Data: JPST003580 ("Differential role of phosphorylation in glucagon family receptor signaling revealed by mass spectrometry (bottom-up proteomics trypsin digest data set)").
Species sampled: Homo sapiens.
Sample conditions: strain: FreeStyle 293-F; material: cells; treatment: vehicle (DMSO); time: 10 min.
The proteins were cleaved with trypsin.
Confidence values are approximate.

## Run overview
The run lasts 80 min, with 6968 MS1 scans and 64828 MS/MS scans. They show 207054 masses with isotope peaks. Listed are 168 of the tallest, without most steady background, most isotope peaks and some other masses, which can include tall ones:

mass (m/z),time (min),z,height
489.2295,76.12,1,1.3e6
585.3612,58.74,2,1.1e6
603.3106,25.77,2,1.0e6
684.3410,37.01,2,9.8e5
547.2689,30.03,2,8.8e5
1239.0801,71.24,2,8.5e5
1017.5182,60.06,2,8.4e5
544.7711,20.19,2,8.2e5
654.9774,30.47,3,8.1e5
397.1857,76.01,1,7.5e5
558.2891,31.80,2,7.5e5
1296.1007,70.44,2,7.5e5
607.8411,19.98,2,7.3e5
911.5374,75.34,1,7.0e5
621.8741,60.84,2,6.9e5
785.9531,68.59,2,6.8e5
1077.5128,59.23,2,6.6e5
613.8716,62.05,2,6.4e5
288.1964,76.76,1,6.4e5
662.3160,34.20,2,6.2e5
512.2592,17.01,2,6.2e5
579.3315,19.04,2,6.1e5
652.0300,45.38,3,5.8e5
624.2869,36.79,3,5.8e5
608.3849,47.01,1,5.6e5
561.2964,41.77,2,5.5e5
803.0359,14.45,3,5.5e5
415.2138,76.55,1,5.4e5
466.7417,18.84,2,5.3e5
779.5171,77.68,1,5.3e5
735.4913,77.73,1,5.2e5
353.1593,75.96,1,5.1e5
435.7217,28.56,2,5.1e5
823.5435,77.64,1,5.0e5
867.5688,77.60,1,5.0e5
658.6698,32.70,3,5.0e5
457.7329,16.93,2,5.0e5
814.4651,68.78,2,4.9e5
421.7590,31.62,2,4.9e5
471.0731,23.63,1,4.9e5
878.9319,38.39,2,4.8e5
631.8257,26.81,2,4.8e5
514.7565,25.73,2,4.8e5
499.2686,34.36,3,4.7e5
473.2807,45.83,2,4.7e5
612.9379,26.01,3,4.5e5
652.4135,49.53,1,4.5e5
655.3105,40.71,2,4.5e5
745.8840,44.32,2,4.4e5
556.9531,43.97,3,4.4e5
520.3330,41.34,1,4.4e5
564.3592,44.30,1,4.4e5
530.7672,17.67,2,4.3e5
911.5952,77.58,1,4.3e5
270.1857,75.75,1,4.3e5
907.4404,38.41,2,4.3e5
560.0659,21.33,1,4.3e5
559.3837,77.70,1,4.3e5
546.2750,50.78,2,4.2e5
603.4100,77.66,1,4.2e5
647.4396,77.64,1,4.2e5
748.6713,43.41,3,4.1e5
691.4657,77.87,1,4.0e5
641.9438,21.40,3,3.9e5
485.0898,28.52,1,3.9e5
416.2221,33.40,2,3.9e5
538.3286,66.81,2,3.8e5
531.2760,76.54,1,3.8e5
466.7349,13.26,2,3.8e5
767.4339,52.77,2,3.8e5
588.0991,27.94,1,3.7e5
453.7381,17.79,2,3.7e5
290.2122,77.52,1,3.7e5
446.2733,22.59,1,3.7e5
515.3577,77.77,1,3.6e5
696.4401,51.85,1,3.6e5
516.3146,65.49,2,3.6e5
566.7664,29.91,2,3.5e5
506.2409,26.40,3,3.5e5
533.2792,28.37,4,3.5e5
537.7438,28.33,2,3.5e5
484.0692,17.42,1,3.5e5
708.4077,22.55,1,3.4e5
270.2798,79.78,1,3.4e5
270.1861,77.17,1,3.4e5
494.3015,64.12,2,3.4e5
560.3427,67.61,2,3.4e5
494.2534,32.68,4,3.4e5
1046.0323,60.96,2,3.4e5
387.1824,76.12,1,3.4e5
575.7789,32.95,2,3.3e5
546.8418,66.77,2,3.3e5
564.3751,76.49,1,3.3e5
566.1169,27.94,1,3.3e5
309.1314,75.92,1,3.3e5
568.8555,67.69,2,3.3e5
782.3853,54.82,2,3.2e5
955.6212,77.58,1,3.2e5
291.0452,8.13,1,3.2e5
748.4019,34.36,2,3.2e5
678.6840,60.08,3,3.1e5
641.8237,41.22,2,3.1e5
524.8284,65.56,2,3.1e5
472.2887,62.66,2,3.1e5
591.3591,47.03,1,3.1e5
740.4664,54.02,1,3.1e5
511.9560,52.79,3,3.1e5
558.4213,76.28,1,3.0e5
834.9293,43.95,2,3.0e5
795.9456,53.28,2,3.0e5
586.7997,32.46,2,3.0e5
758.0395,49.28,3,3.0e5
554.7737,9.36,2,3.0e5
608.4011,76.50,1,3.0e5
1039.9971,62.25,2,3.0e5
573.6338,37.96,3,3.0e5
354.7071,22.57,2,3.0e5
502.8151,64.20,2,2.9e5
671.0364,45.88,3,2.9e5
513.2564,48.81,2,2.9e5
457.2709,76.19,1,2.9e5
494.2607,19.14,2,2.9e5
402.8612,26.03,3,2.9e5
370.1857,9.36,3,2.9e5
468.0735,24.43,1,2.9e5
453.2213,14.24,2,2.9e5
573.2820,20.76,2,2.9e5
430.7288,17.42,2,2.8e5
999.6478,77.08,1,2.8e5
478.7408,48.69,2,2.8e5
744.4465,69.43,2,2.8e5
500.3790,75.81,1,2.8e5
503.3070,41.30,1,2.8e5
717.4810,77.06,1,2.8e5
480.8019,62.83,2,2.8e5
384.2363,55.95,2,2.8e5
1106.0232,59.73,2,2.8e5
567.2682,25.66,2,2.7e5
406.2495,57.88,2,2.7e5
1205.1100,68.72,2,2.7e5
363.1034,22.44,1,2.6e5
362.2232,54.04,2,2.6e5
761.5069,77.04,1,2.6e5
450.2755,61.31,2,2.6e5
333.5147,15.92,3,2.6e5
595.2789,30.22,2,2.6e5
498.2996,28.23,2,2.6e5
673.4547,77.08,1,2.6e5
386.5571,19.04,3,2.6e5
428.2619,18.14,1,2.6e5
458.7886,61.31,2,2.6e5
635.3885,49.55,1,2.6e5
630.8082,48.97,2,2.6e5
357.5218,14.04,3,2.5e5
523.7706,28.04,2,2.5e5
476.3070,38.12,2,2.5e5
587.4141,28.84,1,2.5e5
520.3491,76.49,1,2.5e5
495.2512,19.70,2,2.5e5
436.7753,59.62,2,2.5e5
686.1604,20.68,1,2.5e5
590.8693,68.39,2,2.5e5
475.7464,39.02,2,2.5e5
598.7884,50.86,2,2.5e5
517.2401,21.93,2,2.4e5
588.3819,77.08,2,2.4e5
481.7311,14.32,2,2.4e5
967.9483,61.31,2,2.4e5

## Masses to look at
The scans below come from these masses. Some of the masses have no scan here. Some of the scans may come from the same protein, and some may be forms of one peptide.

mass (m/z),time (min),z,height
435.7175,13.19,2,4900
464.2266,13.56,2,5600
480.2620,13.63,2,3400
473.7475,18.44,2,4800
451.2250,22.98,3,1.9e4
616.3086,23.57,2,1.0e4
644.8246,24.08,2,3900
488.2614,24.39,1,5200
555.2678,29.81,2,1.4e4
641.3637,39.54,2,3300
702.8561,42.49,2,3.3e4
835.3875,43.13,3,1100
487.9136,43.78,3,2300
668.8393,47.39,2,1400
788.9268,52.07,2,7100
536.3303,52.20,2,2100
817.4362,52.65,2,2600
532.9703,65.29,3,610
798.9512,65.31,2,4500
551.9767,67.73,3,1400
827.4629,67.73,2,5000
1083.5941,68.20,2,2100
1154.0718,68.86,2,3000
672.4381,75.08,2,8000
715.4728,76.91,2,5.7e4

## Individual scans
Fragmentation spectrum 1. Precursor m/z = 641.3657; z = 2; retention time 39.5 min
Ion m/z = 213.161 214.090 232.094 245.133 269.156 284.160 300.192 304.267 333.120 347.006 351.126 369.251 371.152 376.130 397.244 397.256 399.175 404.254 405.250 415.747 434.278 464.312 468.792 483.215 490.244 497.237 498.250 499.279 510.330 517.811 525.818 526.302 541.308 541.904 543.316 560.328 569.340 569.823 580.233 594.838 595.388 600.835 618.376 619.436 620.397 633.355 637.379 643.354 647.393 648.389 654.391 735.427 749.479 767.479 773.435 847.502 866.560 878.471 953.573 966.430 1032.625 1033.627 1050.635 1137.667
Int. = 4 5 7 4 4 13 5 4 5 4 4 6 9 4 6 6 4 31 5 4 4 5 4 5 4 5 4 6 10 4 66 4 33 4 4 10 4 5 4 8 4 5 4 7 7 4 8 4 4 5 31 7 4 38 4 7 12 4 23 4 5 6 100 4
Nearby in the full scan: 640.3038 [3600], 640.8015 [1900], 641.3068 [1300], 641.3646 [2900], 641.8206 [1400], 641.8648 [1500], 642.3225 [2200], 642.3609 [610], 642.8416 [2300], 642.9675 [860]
Likeliest peptide: (cam)-SSPSVLIHSLGK
P(correct): 85%
Next best: other [15%]
Ions assigned: 213.161 = internal-VL; 232.094 = b2; 284.160 = internal-PSV; 300.192 = y3-NH3; 397.244 = internal-PSVL; 404.254 = y4; 497.237 = b5-H2O; 510.330 = internal-PSVLI; 525.818 = y10²⁺; 541.308 = y5; 560.328 = y11-H2O²⁺; 569.340 = y11²⁺; 637.379 = y6-NH3; 647.393 = internal-PSVLIH; 654.391 = y6; 749.479 = y7-H2O; 767.479 = y7; 866.560 = y8; 878.471 = b8; 953.573 = y9; 1032.625 = y10-H2O; 1050.635 = y10; 1137.667 = y11

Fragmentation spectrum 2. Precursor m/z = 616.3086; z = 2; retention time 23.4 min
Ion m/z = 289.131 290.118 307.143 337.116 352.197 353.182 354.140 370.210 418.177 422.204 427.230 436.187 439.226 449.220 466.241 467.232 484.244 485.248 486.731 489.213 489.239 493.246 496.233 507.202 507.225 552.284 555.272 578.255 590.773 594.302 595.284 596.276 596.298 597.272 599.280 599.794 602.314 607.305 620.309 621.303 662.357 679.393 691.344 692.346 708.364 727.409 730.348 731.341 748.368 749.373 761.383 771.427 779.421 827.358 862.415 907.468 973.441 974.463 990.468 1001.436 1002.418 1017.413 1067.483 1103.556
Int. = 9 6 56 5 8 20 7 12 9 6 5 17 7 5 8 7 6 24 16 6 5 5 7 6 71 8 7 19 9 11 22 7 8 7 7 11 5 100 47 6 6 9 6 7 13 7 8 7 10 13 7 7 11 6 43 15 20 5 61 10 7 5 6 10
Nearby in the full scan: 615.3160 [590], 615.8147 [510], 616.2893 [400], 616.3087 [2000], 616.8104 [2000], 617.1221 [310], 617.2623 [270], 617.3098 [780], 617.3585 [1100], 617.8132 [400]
Likeliest peptide: QLQNQLAEC(cam)K
P(correct): 99%
Ions assigned: 290.118 = y2-NH3; 307.143 = y2; 352.197 = b3-H2O; 353.182 = b3-NH3; 370.210 = b3; 418.177 = y3-H2O; 427.230 = internal-NQLA; 436.187 = y3; 466.241 = b4-H2O; 467.232 = b4-NH3; 486.731 = y8-H2O²⁺; 489.213 = y4-H2O; 507.225 = y4; 552.284 = y9²⁺; 594.302 = b5-H2O; 595.284 = b5-NH3; 607.305 = parent-H2O²⁺; 620.309 = y5; 708.364 = b6-NH3; 730.348 = y6-H2O; 731.341 = y6-NH3; 748.368 = y6; 862.415 = y7; 907.468 = b8-H2O; 973.441 = y8-NH3; 990.468 = y8; 1067.483 = b9-H2O; 1103.556 = y9

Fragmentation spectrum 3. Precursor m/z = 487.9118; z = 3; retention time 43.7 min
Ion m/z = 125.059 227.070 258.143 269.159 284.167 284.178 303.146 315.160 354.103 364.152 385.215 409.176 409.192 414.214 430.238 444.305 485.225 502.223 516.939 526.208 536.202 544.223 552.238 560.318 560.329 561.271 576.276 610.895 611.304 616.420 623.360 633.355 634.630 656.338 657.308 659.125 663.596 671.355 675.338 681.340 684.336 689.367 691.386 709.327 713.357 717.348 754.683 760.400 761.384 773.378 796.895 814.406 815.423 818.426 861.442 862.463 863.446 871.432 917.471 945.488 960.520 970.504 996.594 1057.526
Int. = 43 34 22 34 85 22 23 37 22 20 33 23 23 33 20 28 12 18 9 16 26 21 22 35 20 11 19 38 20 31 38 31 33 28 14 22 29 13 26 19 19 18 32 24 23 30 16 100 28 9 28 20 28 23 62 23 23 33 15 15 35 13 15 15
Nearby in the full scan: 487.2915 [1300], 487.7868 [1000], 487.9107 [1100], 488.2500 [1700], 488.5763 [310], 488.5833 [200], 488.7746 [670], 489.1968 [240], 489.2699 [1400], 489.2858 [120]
Likeliest peptide: (cam)-SLEDVTAEYIHK
P(correct): 70%
Next best: other [30%]
Ions assigned: 258.143 = b2; 284.167 = y2; 364.152 = internal-AEY; 414.214 = internal-YIH; 502.223 = b4; 560.318 = y4; 671.355 = y5-H2O; 689.367 = y5; 760.400 = y6; 773.378 = b7; 861.442 = y7; 960.520 = y8; 1057.526 = y9-H2O

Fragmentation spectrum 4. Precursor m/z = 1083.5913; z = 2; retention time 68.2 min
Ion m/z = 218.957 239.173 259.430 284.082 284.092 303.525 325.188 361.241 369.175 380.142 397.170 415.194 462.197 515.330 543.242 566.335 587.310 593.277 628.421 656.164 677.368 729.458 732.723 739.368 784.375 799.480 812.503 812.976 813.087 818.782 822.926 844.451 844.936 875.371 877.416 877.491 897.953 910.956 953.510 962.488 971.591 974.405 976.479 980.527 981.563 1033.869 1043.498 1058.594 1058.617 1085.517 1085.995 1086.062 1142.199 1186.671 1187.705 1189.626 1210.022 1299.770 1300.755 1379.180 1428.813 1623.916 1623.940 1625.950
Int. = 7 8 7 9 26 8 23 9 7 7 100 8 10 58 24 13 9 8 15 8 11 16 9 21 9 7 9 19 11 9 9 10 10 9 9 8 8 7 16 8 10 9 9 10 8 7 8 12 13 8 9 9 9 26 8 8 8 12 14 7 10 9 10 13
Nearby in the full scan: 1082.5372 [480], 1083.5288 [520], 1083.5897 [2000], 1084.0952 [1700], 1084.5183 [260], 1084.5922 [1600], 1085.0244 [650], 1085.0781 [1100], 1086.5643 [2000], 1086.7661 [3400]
Likeliest peptide: (cam)-EDLQPVQIQSLETLGVLAR
P(correct): 65%
Next best: E(cam)DLQPVQIQSLETLGVLAR [5%]; ED(cam)LQPVQIQSLETLGVLAR [5%]; other [25%]
The doubt is over which residue is modified.
Ions assigned for the leading candidate: 284.092 = b2-H2O; 325.188 = internal-QPV; 397.170 = b3-H2O; 515.330 = y5; 543.242 = b4; 628.421 = y6; 729.458 = y7; 739.368 = b6; 962.488 = b8-H2O; 971.591 = y9; 981.563 = y18-H2O²⁺; 1058.617 = y10; 1186.671 = y11; 1299.770 = y12; 1623.940 = y15

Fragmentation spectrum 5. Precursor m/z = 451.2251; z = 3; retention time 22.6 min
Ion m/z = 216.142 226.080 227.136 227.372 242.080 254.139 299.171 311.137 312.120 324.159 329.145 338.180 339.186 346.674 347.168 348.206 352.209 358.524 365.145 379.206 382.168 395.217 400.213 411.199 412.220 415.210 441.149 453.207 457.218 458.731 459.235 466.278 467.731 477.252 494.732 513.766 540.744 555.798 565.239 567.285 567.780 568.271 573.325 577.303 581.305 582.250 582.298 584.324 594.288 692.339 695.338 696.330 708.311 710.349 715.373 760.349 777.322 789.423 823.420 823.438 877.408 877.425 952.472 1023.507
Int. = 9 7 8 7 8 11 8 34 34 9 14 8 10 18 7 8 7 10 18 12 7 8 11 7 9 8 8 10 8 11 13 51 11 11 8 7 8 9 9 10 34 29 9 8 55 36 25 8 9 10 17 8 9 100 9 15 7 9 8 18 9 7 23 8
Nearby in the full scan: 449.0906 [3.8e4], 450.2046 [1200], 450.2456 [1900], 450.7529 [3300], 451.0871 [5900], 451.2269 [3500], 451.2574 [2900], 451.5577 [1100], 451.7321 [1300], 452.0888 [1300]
Likeliest peptide: EAQAELEDYRK
P(correct): 99%
Ions assigned: 311.137 = b3-H2O; 312.120 = b3-NH3; 329.145 = b3; 346.674 = y5-H2O²⁺; 347.168 = y5-NH3²⁺; 382.168 = b4-H2O; 412.220 = y6²⁺; 466.278 = y3; 467.731 = y7-H2O²⁺; 567.285 = y9-H2O²⁺; 567.780 = y9-NH3²⁺; 581.305 = y4; 692.339 = y5-H2O; 710.349 = y5; 823.438 = y6; 952.472 = y7; 1023.507 = y8

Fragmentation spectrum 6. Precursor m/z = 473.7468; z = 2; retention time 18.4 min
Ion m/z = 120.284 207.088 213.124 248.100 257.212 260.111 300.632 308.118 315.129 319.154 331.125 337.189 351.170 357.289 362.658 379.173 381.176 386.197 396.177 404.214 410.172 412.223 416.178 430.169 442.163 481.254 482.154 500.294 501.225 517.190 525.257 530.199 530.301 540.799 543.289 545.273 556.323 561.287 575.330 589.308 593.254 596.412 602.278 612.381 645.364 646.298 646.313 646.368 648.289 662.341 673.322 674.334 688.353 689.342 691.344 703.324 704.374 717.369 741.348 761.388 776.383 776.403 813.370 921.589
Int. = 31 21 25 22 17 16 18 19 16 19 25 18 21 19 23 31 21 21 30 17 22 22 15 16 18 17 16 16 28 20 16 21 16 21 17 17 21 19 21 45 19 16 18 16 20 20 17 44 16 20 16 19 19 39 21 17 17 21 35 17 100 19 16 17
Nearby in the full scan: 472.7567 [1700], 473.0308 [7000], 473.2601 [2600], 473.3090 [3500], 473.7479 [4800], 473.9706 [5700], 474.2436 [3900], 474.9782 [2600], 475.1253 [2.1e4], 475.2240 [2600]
Likeliest peptide: (cam)-ISQDADLK
P(correct): 30%
Next best: other [70%]
Ions assigned: 386.197 = b3; 501.225 = b4; 561.287 = y5; 689.342 = y6; 776.383 = y7

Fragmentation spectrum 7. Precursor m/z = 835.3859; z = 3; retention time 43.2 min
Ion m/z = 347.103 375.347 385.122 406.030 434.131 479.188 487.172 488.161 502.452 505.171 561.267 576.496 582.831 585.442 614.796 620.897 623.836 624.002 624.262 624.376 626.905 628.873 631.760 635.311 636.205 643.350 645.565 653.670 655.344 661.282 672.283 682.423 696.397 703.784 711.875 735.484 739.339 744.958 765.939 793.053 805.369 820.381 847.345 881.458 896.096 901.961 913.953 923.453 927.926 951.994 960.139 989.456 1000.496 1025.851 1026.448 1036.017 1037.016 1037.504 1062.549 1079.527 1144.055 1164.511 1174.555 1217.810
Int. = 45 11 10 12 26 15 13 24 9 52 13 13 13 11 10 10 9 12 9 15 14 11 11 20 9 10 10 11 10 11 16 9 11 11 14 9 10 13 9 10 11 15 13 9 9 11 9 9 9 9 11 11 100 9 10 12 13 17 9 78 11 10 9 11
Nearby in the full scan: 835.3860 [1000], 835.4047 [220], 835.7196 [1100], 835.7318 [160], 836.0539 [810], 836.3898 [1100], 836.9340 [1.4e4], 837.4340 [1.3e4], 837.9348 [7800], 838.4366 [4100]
Likeliest peptide: (cam)-C(cam)ESAPGC(cam)GVWQRPVIDNPNYK
P(correct): 40%
Next best: other [60%]
Ions assigned: 347.103 = b2; 434.131 = b3; 505.171 = b4; 635.311 = y5; 923.453 = y15²⁺; 1000.496 = y17²⁺; 1036.017 = y18²⁺; 1079.527 = y19²⁺; 1144.055 = y20²⁺

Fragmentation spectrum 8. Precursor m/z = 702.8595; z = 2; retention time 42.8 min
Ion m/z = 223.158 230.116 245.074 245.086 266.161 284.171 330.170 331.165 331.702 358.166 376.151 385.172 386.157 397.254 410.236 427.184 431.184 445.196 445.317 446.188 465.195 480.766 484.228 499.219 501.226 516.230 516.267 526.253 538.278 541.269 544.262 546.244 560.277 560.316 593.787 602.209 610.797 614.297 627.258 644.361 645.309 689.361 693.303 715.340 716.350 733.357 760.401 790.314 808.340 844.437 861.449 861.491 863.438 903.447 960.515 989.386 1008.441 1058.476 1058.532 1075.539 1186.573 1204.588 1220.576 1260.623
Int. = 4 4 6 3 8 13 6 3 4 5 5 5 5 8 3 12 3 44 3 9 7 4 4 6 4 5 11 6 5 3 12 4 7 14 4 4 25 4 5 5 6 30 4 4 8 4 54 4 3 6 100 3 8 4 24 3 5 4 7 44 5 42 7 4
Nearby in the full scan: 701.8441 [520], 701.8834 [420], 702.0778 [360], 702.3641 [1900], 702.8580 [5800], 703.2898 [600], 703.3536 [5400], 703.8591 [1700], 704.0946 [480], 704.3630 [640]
Likeliest peptide: SLEDVTAEYIHK
P(correct): 99%
Ions assigned: 266.161 = y2-H2O; 284.171 = y2; 330.170 = b3; 397.254 = y3; 427.184 = b4-H2O; 445.196 = b4; 480.766 = y8²⁺; 516.267 = a5; 526.253 = b5-H2O; 538.278 = y9²⁺; 544.262 = b5; 560.316 = y4; 593.787 = y10-H2O²⁺; 645.309 = b6; 689.361 = y5; 716.350 = b7; 760.401 = y6; 844.437 = y7-NH3; 861.449 = y7; 960.515 = y8; 1008.441 = b9; 1058.532 = y9-NH3; 1075.539 = y9; 1186.573 = y10-H2O; 1204.588 = y10

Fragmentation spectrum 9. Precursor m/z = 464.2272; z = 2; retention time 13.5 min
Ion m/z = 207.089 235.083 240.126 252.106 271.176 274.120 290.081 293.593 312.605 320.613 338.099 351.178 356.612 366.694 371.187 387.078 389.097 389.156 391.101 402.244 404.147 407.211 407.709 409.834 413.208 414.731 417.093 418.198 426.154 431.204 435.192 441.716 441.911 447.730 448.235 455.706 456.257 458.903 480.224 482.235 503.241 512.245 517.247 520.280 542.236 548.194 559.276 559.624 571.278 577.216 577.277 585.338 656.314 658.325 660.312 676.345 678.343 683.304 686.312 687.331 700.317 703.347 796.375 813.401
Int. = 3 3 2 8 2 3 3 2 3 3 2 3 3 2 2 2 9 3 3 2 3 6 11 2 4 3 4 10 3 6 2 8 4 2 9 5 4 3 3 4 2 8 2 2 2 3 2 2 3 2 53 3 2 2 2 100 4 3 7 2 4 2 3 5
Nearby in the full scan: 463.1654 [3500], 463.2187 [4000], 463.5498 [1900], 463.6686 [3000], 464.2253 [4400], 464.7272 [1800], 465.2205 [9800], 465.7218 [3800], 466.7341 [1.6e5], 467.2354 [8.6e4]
Likeliest peptide: (cam)-GHVEC(cam)LR
P(correct): 85%
Next best: other [15%]
Ions assigned: 252.106 = b2; 271.176 = y2-NH3; 274.120 = internal-C(cam)L; 290.081 = internal-EC(cam); 351.178 = b3; 407.211 = y6²⁺; 431.204 = y3-NH3; 448.235 = y3; 455.706 = parent-NH3²⁺; 480.224 = b4; 559.276 = y4-H2O; 577.277 = y4; 658.325 = y5-H2O; 676.345 = y5; 796.375 = y6-NH3; 813.401 = y6

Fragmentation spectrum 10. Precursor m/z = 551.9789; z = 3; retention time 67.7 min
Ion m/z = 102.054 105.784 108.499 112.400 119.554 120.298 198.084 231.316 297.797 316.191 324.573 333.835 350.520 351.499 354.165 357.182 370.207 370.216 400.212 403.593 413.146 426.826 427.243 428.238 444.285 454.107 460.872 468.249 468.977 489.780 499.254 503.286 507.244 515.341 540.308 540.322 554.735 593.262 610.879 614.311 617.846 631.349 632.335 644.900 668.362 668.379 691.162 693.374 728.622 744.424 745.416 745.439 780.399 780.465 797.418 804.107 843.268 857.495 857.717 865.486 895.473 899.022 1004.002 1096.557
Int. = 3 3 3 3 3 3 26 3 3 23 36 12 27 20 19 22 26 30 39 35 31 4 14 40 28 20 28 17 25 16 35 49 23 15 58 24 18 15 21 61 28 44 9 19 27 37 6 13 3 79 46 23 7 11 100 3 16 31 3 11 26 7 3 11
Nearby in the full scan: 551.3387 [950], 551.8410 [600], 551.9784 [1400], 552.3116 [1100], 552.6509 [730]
Likeliest peptide: (cam)-IQQLQEILQDLQK
P(correct): 40%
Next best: other [60%]
Ions assigned: 370.207 = internal-QQL; 499.254 = internal-QLQE; 503.286 = y4; 540.308 = b4; 614.311 = y5-NH3; 631.349 = y5; 668.379 = b5; 744.424 = y6; 780.399 = b6-NH3; 797.418 = b6; 857.495 = y7

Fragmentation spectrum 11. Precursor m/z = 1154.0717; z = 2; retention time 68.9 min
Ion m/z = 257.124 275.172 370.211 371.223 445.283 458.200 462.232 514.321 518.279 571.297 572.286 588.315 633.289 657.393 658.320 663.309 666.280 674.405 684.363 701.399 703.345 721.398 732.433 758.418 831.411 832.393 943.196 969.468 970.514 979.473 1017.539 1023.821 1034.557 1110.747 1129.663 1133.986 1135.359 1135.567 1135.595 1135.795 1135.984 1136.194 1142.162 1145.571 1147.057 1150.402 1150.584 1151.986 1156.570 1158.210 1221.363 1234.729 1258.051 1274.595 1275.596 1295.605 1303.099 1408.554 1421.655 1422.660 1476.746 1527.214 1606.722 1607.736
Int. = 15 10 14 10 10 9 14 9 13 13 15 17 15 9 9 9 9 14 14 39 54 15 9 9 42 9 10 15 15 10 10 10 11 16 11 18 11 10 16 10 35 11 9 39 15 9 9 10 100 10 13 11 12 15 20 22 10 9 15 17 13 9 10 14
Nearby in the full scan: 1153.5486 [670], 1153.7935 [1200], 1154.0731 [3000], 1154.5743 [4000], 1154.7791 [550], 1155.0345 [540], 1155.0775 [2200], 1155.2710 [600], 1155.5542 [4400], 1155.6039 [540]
Likeliest peptide: NAALFALGQFSENLQPHISSY
P(correct): 90%
Ions assigned: 257.124 = b3; 370.211 = b4; 445.283 = internal-LFAL; 571.297 = b6-NH3; 588.315 = b6; 684.363 = b7-NH3; 701.399 = b7; 703.345 = y6; 758.418 = b8; 831.411 = y7; 969.468 = y17²⁺; 1145.571 = parent-NH3²⁺; 1274.595 = y11; 1275.596 = y11 13C; 1421.655 = y12; 1422.660 = y12 13C; 1476.746 = b14; 1606.722 = y14; 1607.736 = y14 13C

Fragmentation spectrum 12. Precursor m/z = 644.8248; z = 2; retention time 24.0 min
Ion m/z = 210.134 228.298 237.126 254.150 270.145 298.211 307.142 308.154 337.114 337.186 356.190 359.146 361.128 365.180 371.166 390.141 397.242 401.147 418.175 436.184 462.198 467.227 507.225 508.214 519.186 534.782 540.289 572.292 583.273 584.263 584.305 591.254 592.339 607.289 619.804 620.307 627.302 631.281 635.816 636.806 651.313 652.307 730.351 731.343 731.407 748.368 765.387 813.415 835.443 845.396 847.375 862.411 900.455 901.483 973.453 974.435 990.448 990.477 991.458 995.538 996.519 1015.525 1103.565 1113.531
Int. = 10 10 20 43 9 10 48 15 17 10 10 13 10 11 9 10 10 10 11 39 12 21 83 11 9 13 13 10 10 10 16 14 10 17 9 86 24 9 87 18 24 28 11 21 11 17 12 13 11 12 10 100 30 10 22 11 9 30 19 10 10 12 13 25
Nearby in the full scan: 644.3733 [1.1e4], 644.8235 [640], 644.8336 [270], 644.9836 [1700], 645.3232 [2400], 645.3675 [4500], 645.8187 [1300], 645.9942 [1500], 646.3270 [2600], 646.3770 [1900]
Compared with scan 2, this peptide measures about 57.03 Da heavier. Shared peaks include scan 2's y2, y3, y4, y5, y6, y7, y8 and y9.
Likeliest peptide: (cam)-QLQNQLAEC(cam)K
P(correct): 85%
Next best: other [15%]
Ions assigned: 307.142 = y2; 371.166 = internal-QNQ; 418.175 = y3-H2O; 436.184 = y3; 507.225 = y4; 620.307 = y5; 635.816 = parent-H2O²⁺; 651.313 = b5-H2O; 652.307 = b5-NH3; 730.351 = y6-H2O; 731.343 = y6-NH3; 748.368 = y6; 765.387 = b6-NH3; 835.443 = b7-H2O; 845.396 = y7-NH3; 862.411 = y7; 973.453 = y8-NH3; 990.477 = y8; 1103.565 = y9

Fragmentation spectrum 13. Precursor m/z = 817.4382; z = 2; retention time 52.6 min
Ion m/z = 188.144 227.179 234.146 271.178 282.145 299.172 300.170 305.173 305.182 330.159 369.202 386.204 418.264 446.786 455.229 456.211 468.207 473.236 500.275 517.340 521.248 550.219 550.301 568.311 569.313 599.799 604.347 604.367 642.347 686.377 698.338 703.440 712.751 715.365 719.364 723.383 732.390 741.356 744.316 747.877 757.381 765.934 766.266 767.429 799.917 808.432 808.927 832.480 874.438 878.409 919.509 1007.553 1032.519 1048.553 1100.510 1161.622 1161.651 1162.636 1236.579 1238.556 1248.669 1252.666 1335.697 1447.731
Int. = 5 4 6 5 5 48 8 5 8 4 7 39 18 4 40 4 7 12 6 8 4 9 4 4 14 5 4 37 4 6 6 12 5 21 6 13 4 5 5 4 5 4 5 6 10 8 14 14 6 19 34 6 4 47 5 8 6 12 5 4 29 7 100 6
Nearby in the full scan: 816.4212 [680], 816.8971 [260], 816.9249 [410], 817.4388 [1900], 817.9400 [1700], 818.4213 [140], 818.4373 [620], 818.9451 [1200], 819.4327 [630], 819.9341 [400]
Likeliest peptide: (cam)-LQSSLESEVSVLASK
P(correct): 85%
Next best: other [15%]
Ions assigned: 234.146 = y2; 271.178 = a2; 282.145 = b2-NH3; 299.172 = b2; 305.182 = y3; 386.204 = b3; 418.264 = y4; 455.229 = b4-H2O; 456.211 = b4-NH3; 473.236 = b4; 517.340 = y5; 568.311 = b5-H2O; 604.367 = y6; 698.338 = b6-NH3; 703.440 = y7; 715.365 = b6; 723.383 = y14-H2O²⁺; 732.390 = y14²⁺; 808.432 = parent-H2O²⁺; 808.927 = parent-NH3²⁺; 832.480 = y8; 919.509 = y9; 1048.553 = y10; 1100.510 = b10-NH3; 1248.669 = y12; 1335.697 = y13

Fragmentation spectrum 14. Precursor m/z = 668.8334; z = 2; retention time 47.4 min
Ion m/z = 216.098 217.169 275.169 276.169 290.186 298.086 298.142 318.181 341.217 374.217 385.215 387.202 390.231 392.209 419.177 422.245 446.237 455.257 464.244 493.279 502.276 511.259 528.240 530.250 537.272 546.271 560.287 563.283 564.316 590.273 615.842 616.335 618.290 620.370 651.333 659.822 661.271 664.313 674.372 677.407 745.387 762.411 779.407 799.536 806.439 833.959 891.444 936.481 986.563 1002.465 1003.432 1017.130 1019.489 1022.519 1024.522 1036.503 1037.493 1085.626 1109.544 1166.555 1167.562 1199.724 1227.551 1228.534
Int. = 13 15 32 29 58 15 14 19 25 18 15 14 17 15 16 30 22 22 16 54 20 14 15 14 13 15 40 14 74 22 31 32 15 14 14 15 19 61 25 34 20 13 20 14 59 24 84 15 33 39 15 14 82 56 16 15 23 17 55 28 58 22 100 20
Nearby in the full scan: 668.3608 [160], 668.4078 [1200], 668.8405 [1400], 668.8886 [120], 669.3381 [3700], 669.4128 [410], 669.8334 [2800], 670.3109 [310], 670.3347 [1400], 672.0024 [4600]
Likeliest peptide: (cam)-IFQNLC(cam)DITR
P(correct): 90%
Ions assigned: 276.169 = y2; 290.186 = a2; 318.181 = b2; 446.237 = b3; 560.287 = b4; 659.822 = parent-H2O²⁺; 664.313 = y5; 891.444 = y7; 1002.465 = y8-NH3; 1019.489 = y8; 1166.555 = y9

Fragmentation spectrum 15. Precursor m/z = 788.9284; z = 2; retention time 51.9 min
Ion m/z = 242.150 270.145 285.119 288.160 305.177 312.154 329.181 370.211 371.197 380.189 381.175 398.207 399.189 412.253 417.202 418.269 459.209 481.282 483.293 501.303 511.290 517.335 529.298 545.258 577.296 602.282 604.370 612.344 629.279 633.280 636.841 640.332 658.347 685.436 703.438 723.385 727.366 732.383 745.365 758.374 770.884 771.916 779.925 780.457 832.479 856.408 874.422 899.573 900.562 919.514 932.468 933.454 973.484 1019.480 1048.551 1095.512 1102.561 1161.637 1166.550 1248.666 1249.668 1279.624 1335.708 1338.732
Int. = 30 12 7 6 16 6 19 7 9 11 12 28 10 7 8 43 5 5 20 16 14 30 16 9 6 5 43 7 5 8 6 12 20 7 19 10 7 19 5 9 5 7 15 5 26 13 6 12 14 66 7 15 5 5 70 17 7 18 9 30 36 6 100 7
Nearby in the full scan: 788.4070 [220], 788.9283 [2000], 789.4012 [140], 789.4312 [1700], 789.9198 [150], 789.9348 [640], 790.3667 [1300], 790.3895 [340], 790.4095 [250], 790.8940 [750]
Relative to scan 13, this peptide measures about 57.02 Da lighter. Shared peaks include scan 13's y6, y7, y8, y9, y10, y12, y13 and y14²⁺. Moved by the same mass: that scan's b2 to 242.150, b3 to 329.181, b6 to 658.347.
Likeliest peptide: LQSSLESEVSVLASK
P(correct): 99%
Ions assigned: 242.150 = b2; 288.160 = y3-NH3; 305.177 = y3; 312.154 = b3-NH3; 329.181 = b3; 398.207 = b4-H2O; 399.189 = b4-NH3; 417.202 = internal-SSLE; 418.269 = y4; 459.209 = internal-LESE; 501.303 = a5; 511.290 = b5-H2O; 517.335 = y5; 529.298 = b5; 604.370 = y6; 640.332 = b6-H2O; 658.347 = b6; 685.436 = y7-H2O; 703.438 = y7; 723.385 = y14-H2O²⁺; 727.366 = b7-H2O; 732.383 = y14²⁺; 745.365 = b7; 779.925 = parent-H2O²⁺; 832.479 = y8; 856.408 = b8-H2O; 874.422 = b8; 919.514 = y9; 973.484 = b9; 1048.551 = y10; 1161.637 = y11; 1248.666 = y12; 1249.668 = y12 13C; 1335.708 = y13

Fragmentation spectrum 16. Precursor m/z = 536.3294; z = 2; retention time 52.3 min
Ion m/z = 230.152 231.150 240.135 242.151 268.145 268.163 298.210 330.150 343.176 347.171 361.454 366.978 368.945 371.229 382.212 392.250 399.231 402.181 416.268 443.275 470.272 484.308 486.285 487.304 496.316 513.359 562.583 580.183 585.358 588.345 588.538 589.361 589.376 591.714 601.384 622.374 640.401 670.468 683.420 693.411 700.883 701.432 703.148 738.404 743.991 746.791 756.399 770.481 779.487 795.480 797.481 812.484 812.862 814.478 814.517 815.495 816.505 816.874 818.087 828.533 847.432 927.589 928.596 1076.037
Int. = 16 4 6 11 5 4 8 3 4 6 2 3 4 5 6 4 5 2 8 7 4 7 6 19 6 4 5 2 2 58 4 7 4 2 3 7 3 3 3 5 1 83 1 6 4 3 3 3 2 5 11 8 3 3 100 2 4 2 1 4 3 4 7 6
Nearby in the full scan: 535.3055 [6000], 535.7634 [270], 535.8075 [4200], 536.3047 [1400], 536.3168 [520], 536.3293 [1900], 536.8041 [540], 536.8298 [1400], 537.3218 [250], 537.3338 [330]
Likeliest peptide: (cam)-SLILTALQR
P(correct): 90%
Ions assigned: 230.152 = a2; 240.135 = b2-H2O; 242.151 = internal-LQ; 371.229 = b3; 399.231 = y3-NH3; 416.268 = y3; 470.272 = y4-NH3; 484.308 = b4; 487.304 = y4; 585.358 = b5; 588.345 = y5; 683.420 = y6-H2O; 701.432 = y6; 797.481 = y7-NH3; 814.517 = y7; 927.589 = y8

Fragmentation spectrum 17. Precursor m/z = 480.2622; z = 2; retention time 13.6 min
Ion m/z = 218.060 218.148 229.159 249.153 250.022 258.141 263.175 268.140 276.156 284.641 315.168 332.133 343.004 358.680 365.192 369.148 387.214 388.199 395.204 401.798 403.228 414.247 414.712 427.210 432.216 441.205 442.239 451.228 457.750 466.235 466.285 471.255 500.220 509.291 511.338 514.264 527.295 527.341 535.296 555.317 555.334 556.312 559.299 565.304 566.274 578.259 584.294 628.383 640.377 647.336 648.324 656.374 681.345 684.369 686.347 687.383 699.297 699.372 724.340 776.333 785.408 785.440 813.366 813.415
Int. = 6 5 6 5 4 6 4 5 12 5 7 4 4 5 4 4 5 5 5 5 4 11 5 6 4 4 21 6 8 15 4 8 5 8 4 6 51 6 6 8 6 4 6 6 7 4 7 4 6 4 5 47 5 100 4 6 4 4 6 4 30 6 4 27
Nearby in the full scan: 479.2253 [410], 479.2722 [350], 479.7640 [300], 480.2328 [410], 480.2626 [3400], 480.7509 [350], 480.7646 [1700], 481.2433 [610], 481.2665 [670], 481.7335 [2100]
Likeliest peptide: unassigned

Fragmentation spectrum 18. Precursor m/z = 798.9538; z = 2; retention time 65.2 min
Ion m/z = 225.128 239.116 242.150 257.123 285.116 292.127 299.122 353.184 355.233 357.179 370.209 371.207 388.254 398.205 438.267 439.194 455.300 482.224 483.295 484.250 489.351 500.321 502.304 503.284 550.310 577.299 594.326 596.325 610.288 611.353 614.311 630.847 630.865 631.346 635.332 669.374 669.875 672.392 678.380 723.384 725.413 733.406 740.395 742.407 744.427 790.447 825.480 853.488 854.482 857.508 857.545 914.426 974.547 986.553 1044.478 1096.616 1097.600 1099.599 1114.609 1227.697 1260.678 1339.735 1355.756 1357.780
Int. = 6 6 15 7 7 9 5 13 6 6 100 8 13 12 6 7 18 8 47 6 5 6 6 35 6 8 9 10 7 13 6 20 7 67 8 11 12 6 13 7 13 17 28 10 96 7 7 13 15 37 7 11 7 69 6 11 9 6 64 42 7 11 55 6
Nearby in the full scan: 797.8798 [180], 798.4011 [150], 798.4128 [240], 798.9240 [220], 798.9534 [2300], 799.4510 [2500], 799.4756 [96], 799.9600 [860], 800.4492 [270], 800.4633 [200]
Likeliest peptide: IQQLQEILQDLQK
P(correct): 99%
Ions assigned: 242.150 = b2; 257.123 = internal-QQ; 353.184 = b3-NH3; 355.233 = internal-ILQ; 357.179 = internal-LQD; 370.209 = b3; 388.254 = y3; 455.300 = a4; 483.295 = b4; 503.284 = y4; 594.326 = b5-NH3; 611.353 = b5; 614.311 = y5-NH3; 631.346 = y5; 669.374 = y11-H2O²⁺; 669.875 = y11-NH3²⁺; 678.380 = y11²⁺; 733.406 = y12-H2O²⁺; 740.395 = b6; 742.407 = y12²⁺; 744.427 = y6; 790.447 = parent-NH3²⁺; 825.480 = a7; 853.488 = b7; 857.508 = y7; 986.553 = y8; 1096.616 = y9-H2O; 1097.600 = y9-NH3; 1114.609 = y9; 1227.697 = y10; 1355.756 = y11

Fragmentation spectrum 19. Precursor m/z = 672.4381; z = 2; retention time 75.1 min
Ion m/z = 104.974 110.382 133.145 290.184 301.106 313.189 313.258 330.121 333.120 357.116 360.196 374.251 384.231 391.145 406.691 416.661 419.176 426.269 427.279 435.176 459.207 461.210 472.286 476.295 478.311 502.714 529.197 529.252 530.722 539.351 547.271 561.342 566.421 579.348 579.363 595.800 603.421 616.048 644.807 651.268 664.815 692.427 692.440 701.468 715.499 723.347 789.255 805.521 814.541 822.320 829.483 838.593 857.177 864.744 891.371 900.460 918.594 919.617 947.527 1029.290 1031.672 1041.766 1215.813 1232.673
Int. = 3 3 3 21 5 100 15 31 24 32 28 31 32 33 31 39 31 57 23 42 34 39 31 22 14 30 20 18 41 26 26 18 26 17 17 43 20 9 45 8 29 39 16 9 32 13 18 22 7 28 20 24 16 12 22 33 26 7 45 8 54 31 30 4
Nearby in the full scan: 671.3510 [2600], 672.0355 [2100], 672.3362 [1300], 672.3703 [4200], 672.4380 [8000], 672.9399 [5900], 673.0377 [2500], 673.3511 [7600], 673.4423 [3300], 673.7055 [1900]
Likeliest peptide: (cam)-AALLLLLTFLAK
P(correct): 85%
Next best: other [15%]
Ions assigned: 313.189 = b3; 426.269 = b4; 478.311 = y4; 539.351 = b5; 561.342 = y5-H2O; 579.348 = y5; 692.440 = y6; 805.521 = y7; 918.594 = y8; 1031.672 = y9; 1215.813 = y11

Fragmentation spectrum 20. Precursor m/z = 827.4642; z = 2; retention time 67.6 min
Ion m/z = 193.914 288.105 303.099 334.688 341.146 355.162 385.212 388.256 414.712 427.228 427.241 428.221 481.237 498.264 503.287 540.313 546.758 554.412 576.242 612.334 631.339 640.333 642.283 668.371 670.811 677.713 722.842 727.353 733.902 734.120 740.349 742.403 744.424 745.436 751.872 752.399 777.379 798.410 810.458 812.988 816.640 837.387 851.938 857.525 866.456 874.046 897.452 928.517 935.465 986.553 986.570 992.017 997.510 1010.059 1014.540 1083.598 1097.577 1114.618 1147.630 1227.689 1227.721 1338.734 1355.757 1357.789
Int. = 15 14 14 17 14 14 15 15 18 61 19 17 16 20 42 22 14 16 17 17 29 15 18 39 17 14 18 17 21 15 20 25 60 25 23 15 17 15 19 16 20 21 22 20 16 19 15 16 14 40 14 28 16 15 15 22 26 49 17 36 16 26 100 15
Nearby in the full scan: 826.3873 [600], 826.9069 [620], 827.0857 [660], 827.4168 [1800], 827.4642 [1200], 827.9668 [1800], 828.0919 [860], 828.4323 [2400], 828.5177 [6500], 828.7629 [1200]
Compared with scan 18, the neutral mass is about 57.02 Da heavier. Shared peaks include scan 18's y5, y6, y7, y8, y9, y10, y11 and y12²⁺. Moved by the same mass: scan 18's b3 to 427.228, b4 to 540.313, b5 to 668.371.
Likeliest peptide: (cam)-IQQLQEILQDLQK
P(correct): 90%
Ions assigned: 388.256 = y3; 427.228 = b3; 498.264 = internal-QQLQ; 503.287 = y4; 540.313 = b4; 631.339 = y5; 668.371 = b5; 733.902 = y12-NH3²⁺; 742.403 = y12²⁺; 744.424 = y6; 857.525 = y7; 986.553 = y8; 1097.577 = y9-NH3; 1114.618 = y9; 1227.689 = y10; 1338.734 = y11-NH3; 1355.757 = y11

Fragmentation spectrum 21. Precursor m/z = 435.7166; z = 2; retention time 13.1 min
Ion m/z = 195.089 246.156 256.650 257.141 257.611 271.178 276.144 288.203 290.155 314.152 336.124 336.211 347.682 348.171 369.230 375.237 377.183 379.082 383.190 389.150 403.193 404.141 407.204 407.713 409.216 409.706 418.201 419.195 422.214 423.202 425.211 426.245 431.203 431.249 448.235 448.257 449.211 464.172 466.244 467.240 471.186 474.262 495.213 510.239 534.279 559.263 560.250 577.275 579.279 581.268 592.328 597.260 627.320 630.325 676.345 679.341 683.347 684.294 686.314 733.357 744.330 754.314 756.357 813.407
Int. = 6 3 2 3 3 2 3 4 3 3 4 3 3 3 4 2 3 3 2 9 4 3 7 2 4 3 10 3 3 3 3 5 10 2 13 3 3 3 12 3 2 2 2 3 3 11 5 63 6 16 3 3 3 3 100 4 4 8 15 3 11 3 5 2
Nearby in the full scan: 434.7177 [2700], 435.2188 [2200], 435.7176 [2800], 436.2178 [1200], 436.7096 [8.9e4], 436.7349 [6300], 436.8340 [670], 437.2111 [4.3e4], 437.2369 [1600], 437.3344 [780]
Against scan 9, the neutral mass is about 57.02 Da lighter. The peaks in common include scan 9's y3, y4, y5, y6 and y6²⁺. Shifted by that mass: that scan's b2 to 195.089, b4 to 423.202.
Likeliest peptide: GHVEC(cam)LR
P(correct): 99%
Ions assigned: 195.089 = b2; 271.178 = y2-NH3; 276.144 = b3-H2O; 288.203 = y2; 389.150 = internal-VEC(cam); 407.204 = y6²⁺; 423.202 = b4; 431.203 = y3-NH3; 448.235 = y3; 559.263 = y4-H2O; 560.250 = y4-NH3; 577.275 = y4; 676.345 = y5; 813.407 = y6

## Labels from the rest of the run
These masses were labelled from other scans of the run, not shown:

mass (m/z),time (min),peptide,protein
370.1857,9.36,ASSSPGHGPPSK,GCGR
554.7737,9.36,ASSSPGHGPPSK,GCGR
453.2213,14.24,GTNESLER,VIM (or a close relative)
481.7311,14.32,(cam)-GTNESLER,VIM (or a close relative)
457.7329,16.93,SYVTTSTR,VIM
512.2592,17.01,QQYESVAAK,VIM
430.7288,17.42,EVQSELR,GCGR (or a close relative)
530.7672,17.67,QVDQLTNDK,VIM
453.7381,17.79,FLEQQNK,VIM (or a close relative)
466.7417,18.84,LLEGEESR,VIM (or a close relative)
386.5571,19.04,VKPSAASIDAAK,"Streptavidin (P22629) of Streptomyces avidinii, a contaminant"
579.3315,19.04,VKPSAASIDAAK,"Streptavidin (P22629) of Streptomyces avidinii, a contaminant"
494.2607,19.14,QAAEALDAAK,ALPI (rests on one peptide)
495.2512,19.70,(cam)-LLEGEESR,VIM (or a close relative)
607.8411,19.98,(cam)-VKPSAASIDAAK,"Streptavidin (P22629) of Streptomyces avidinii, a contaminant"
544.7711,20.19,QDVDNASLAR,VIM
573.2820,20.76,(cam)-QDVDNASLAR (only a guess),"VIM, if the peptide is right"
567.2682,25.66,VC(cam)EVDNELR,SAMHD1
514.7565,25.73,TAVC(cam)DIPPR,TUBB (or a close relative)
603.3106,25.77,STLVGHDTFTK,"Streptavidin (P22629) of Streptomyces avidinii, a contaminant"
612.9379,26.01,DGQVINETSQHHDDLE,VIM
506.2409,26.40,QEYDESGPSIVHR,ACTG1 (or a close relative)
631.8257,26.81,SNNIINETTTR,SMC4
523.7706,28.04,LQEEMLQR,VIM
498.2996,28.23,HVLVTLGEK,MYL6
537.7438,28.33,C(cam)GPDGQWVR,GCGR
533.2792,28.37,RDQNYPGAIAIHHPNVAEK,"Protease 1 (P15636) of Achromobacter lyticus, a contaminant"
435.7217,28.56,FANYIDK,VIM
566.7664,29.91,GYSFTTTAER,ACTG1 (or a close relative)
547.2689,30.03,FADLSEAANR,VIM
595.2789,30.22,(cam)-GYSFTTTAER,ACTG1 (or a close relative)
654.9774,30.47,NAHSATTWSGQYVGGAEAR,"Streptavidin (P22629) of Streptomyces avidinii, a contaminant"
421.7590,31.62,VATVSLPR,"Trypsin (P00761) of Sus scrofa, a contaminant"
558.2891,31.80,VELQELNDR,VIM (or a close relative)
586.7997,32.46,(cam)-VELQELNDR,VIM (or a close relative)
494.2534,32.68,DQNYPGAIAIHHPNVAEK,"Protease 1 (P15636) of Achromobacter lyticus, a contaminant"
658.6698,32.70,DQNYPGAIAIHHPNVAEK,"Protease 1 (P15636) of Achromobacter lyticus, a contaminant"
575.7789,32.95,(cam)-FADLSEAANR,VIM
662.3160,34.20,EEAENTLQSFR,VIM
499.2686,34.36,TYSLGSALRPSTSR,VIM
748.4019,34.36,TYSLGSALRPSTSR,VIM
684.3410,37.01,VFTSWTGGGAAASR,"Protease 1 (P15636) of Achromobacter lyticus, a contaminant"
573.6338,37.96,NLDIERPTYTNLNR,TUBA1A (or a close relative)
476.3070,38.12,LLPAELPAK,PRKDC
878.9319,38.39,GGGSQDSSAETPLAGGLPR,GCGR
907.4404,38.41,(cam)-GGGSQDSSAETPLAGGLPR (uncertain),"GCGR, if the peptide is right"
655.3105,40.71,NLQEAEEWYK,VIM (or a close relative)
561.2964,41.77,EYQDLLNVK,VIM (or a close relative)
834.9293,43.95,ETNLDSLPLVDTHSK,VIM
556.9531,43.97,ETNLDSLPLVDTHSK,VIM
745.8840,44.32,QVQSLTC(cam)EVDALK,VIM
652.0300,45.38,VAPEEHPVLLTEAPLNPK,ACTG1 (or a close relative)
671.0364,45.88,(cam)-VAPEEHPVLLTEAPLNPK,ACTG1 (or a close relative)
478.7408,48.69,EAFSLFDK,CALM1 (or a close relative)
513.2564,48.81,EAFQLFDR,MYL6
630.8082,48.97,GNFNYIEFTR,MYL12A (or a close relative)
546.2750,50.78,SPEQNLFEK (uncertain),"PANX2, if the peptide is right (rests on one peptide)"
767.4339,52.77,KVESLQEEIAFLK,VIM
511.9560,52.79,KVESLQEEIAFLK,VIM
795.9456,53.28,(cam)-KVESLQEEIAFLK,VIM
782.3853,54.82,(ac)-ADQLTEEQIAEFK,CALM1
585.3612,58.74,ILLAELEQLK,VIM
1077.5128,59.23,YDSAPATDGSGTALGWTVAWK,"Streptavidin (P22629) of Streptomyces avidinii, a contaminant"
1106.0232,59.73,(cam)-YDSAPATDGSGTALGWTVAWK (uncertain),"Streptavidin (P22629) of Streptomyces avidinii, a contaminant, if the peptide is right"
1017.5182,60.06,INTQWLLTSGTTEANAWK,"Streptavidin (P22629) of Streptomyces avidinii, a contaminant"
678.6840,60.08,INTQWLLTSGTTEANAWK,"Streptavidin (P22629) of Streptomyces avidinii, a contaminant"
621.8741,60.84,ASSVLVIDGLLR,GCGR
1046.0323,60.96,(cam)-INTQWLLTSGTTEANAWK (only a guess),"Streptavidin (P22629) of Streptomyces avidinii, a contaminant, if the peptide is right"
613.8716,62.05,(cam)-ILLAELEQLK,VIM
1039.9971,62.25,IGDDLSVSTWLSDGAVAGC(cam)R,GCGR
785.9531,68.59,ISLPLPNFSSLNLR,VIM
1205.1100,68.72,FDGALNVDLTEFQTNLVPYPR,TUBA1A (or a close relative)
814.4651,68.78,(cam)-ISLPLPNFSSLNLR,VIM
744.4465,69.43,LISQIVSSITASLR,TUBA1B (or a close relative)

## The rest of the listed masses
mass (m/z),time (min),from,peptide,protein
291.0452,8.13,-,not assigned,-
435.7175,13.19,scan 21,GHVEC(cam)LR,RAI14
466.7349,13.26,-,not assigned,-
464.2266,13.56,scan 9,(cam)-GHVEC(cam)LR,RAI14
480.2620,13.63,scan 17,not assigned,-
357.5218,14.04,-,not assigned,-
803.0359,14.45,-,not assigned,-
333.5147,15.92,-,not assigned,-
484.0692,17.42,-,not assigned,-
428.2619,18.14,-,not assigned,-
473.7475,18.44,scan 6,(cam)-ISQDADLK (only a guess),"RAI14, if the peptide is right"
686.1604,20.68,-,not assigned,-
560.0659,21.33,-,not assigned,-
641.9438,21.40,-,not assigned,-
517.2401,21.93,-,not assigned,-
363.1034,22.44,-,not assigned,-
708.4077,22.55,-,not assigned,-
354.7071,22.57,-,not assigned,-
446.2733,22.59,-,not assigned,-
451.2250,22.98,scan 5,EAQAELEDYRK,RAI14
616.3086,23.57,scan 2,QLQNQLAEC(cam)K,RAI14
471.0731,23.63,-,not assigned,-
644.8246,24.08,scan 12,(cam)-QLQNQLAEC(cam)K,RAI14
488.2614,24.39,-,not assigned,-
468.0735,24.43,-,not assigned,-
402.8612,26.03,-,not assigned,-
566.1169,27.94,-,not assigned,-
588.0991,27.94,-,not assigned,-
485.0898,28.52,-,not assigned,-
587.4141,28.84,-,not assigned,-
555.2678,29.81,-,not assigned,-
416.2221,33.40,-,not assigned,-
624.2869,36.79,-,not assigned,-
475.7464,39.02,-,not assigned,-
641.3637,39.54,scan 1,(cam)-SSPSVLIHSLGK,RAI14
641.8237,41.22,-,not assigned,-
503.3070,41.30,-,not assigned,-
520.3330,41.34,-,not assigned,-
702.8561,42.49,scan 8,SLEDVTAEYIHK,RAI14
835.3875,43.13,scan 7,(cam)-C(cam)ESAPGC(cam)GVWQRPVIDNPNYK (only a guess),"CANX, if the peptide is right"
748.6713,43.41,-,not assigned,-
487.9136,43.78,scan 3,(cam)-SLEDVTAEYIHK (uncertain),"RAI14, if the peptide is right"
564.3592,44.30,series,"likely a PEG-type polymer or detergent, one of a series 44.026 Da apart in neutral mass",-
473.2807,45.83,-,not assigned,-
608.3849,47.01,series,"likely a PEG-type polymer or detergent, one of a series 44.026 Da apart in neutral mass",-
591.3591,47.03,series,"likely a PEG-type polymer or detergent, one of a series 44.026 Da apart in neutral mass",-
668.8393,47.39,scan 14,(cam)-IFQNLC(cam)DITR,FANCI
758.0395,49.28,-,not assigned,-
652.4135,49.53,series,"likely a PEG-type polymer or detergent, one of a series 44.026 Da apart in neutral mass",-
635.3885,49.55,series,"likely a PEG-type polymer or detergent, one of a series 44.026 Da apart in neutral mass",-
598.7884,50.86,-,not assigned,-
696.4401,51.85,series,"likely a PEG-type polymer or detergent, one of a series 44.026 Da apart in neutral mass",-
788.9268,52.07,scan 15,LQSSLESEVSVLASK,RAI14
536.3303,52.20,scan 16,(cam)-SLILTALQR,IPO4
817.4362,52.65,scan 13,(cam)-LQSSLESEVSVLASK,RAI14
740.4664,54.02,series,"likely a PEG-type polymer or detergent, one of a series 44.026 Da apart in neutral mass",-
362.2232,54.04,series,"likely a PEG-type polymer or detergent, one of a series 44.026 Da apart in neutral mass",-
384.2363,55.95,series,"likely a PEG-type polymer or detergent, one of a series 44.026 Da apart in neutral mass",-
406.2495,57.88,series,"likely a PEG-type polymer or detergent, one of a series 44.026 Da apart in neutral mass",-
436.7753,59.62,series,"likely a PEG-type polymer or detergent, one of a series 44.026 Da apart in neutral mass",-
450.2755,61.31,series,"likely a PEG-type polymer or detergent, one of a series 44.026 Da apart in neutral mass",-
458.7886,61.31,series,"likely a PEG-type polymer or detergent, one of a series 44.026 Da apart in neutral mass",-
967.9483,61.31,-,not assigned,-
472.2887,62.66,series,"likely a PEG-type polymer or detergent, one of a series 44.026 Da apart in neutral mass",-
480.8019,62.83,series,"likely a PEG-type polymer or detergent, one of a series 44.026 Da apart in neutral mass",-
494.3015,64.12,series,"likely a PEG-type polymer or detergent, one of a series 44.026 Da apart in neutral mass",-
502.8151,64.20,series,"likely a PEG-type polymer or detergent, one of a series 44.026 Da apart in neutral mass",-
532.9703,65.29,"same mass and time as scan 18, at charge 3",IQQLQEILQDLQK,RAI14
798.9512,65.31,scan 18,IQQLQEILQDLQK,RAI14
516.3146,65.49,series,"likely a PEG-type polymer or detergent, one of a series 44.026 Da apart in neutral mass",-
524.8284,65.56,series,"likely a PEG-type polymer or detergent, one of a series 44.026 Da apart in neutral mass",-
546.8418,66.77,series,"likely a PEG-type polymer or detergent, one of a series 44.026 Da apart in neutral mass",-
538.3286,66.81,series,"likely a PEG-type polymer or detergent, one of a series 44.026 Da apart in neutral mass",-
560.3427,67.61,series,"likely a PEG-type polymer or detergent, one of a series 44.026 Da apart in neutral mass",-
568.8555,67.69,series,"likely a PEG-type polymer or detergent, one of a series 44.026 Da apart in neutral mass",-
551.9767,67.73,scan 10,(cam)-IQQLQEILQDLQK (only a guess),"RAI14, if the peptide is right"
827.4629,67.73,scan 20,(cam)-IQQLQEILQDLQK,RAI14
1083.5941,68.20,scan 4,(cam)-EDLQPVQIQSLETLGVLAR (uncertain),"IPO4, if the peptide is right"
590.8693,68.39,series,"likely a PEG-type polymer or detergent, one of a series 44.026 Da apart in neutral mass",-
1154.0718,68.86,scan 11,NAALFALGQFSENLQPHISSY,IPO4
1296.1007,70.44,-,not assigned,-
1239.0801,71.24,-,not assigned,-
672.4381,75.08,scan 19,(cam)-AALLLLLTFLAK,IPO4
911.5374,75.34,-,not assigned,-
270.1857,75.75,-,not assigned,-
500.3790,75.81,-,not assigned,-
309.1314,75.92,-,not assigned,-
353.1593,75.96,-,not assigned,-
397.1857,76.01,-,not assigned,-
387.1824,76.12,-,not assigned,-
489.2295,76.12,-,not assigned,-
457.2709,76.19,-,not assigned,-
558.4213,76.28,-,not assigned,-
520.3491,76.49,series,"likely a PEG-type polymer or detergent, one of a series 44.026 Da apart in neutral mass",-
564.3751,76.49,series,"likely a PEG-type polymer or detergent, one of a series 44.026 Da apart in neutral mass",-
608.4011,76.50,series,"likely a PEG-type polymer or detergent, one of a series 44.026 Da apart in neutral mass",-
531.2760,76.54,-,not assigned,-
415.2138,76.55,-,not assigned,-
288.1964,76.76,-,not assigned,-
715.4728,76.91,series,"likely a PEG-type polymer or detergent, one of a series 44.026 Da apart in neutral mass",-
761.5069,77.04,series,"likely a PEG-type polymer or detergent, one of a series 44.026 Da apart in neutral mass",-
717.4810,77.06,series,"likely a PEG-type polymer or detergent, one of a series 44.026 Da apart in neutral mass",-
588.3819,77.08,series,"likely a PEG-type polymer or detergent, one of a series 44.026 Da apart in neutral mass",-
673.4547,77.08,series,"likely a PEG-type polymer or detergent, one of a series 44.026 Da apart in neutral mass",-
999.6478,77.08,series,"likely a PEG-type polymer or detergent, one of a series 44.026 Da apart in neutral mass",-
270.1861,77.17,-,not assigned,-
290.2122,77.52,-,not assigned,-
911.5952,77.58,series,"likely a PEG-type polymer or detergent, one of a series 44.026 Da apart in neutral mass",-
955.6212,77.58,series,"likely a PEG-type polymer or detergent, one of a series 44.026 Da apart in neutral mass",-
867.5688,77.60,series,"likely a PEG-type polymer or detergent, one of a series 44.026 Da apart in neutral mass",-
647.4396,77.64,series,"likely a PEG-type polymer or detergent, one of a series 44.026 Da apart in neutral mass",-
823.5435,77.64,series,"likely a PEG-type polymer or detergent, one of a series 44.026 Da apart in neutral mass",-
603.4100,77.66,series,"likely a PEG-type polymer or detergent, one of a series 44.026 Da apart in neutral mass",-
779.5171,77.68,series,"likely a PEG-type polymer or detergent, one of a series 44.026 Da apart in neutral mass",-
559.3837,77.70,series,"likely a PEG-type polymer or detergent, one of a series 44.026 Da apart in neutral mass",-
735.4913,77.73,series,"likely a PEG-type polymer or detergent, one of a series 44.026 Da apart in neutral mass",-
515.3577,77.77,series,"likely a PEG-type polymer or detergent, one of a series 44.026 Da apart in neutral mass",-
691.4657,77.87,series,"likely a PEG-type polymer or detergent, one of a series 44.026 Da apart in neutral mass",-
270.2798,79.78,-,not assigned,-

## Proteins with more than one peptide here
- Scans 1, 2, 5, 8, 9, 12, 13, 15, 18, 20 and 21: 7 peptides of Ankycorbin (RAI14, Q9P0K7). These scans cover residues 64-70, 411-422, 431-443, 654-664, 667-678, 792-806 and 927-936 of its 980 residues. Scans 3, 6 and 10 may belong here too.
- Scans 11, 16 and 19: 3 peptides of Importin-4 (IPO4, Q8TEX9). These scans cover residues 82-90, 412-432 and 1042-1053 of its 1081 residues. Scan 4 may belong here too.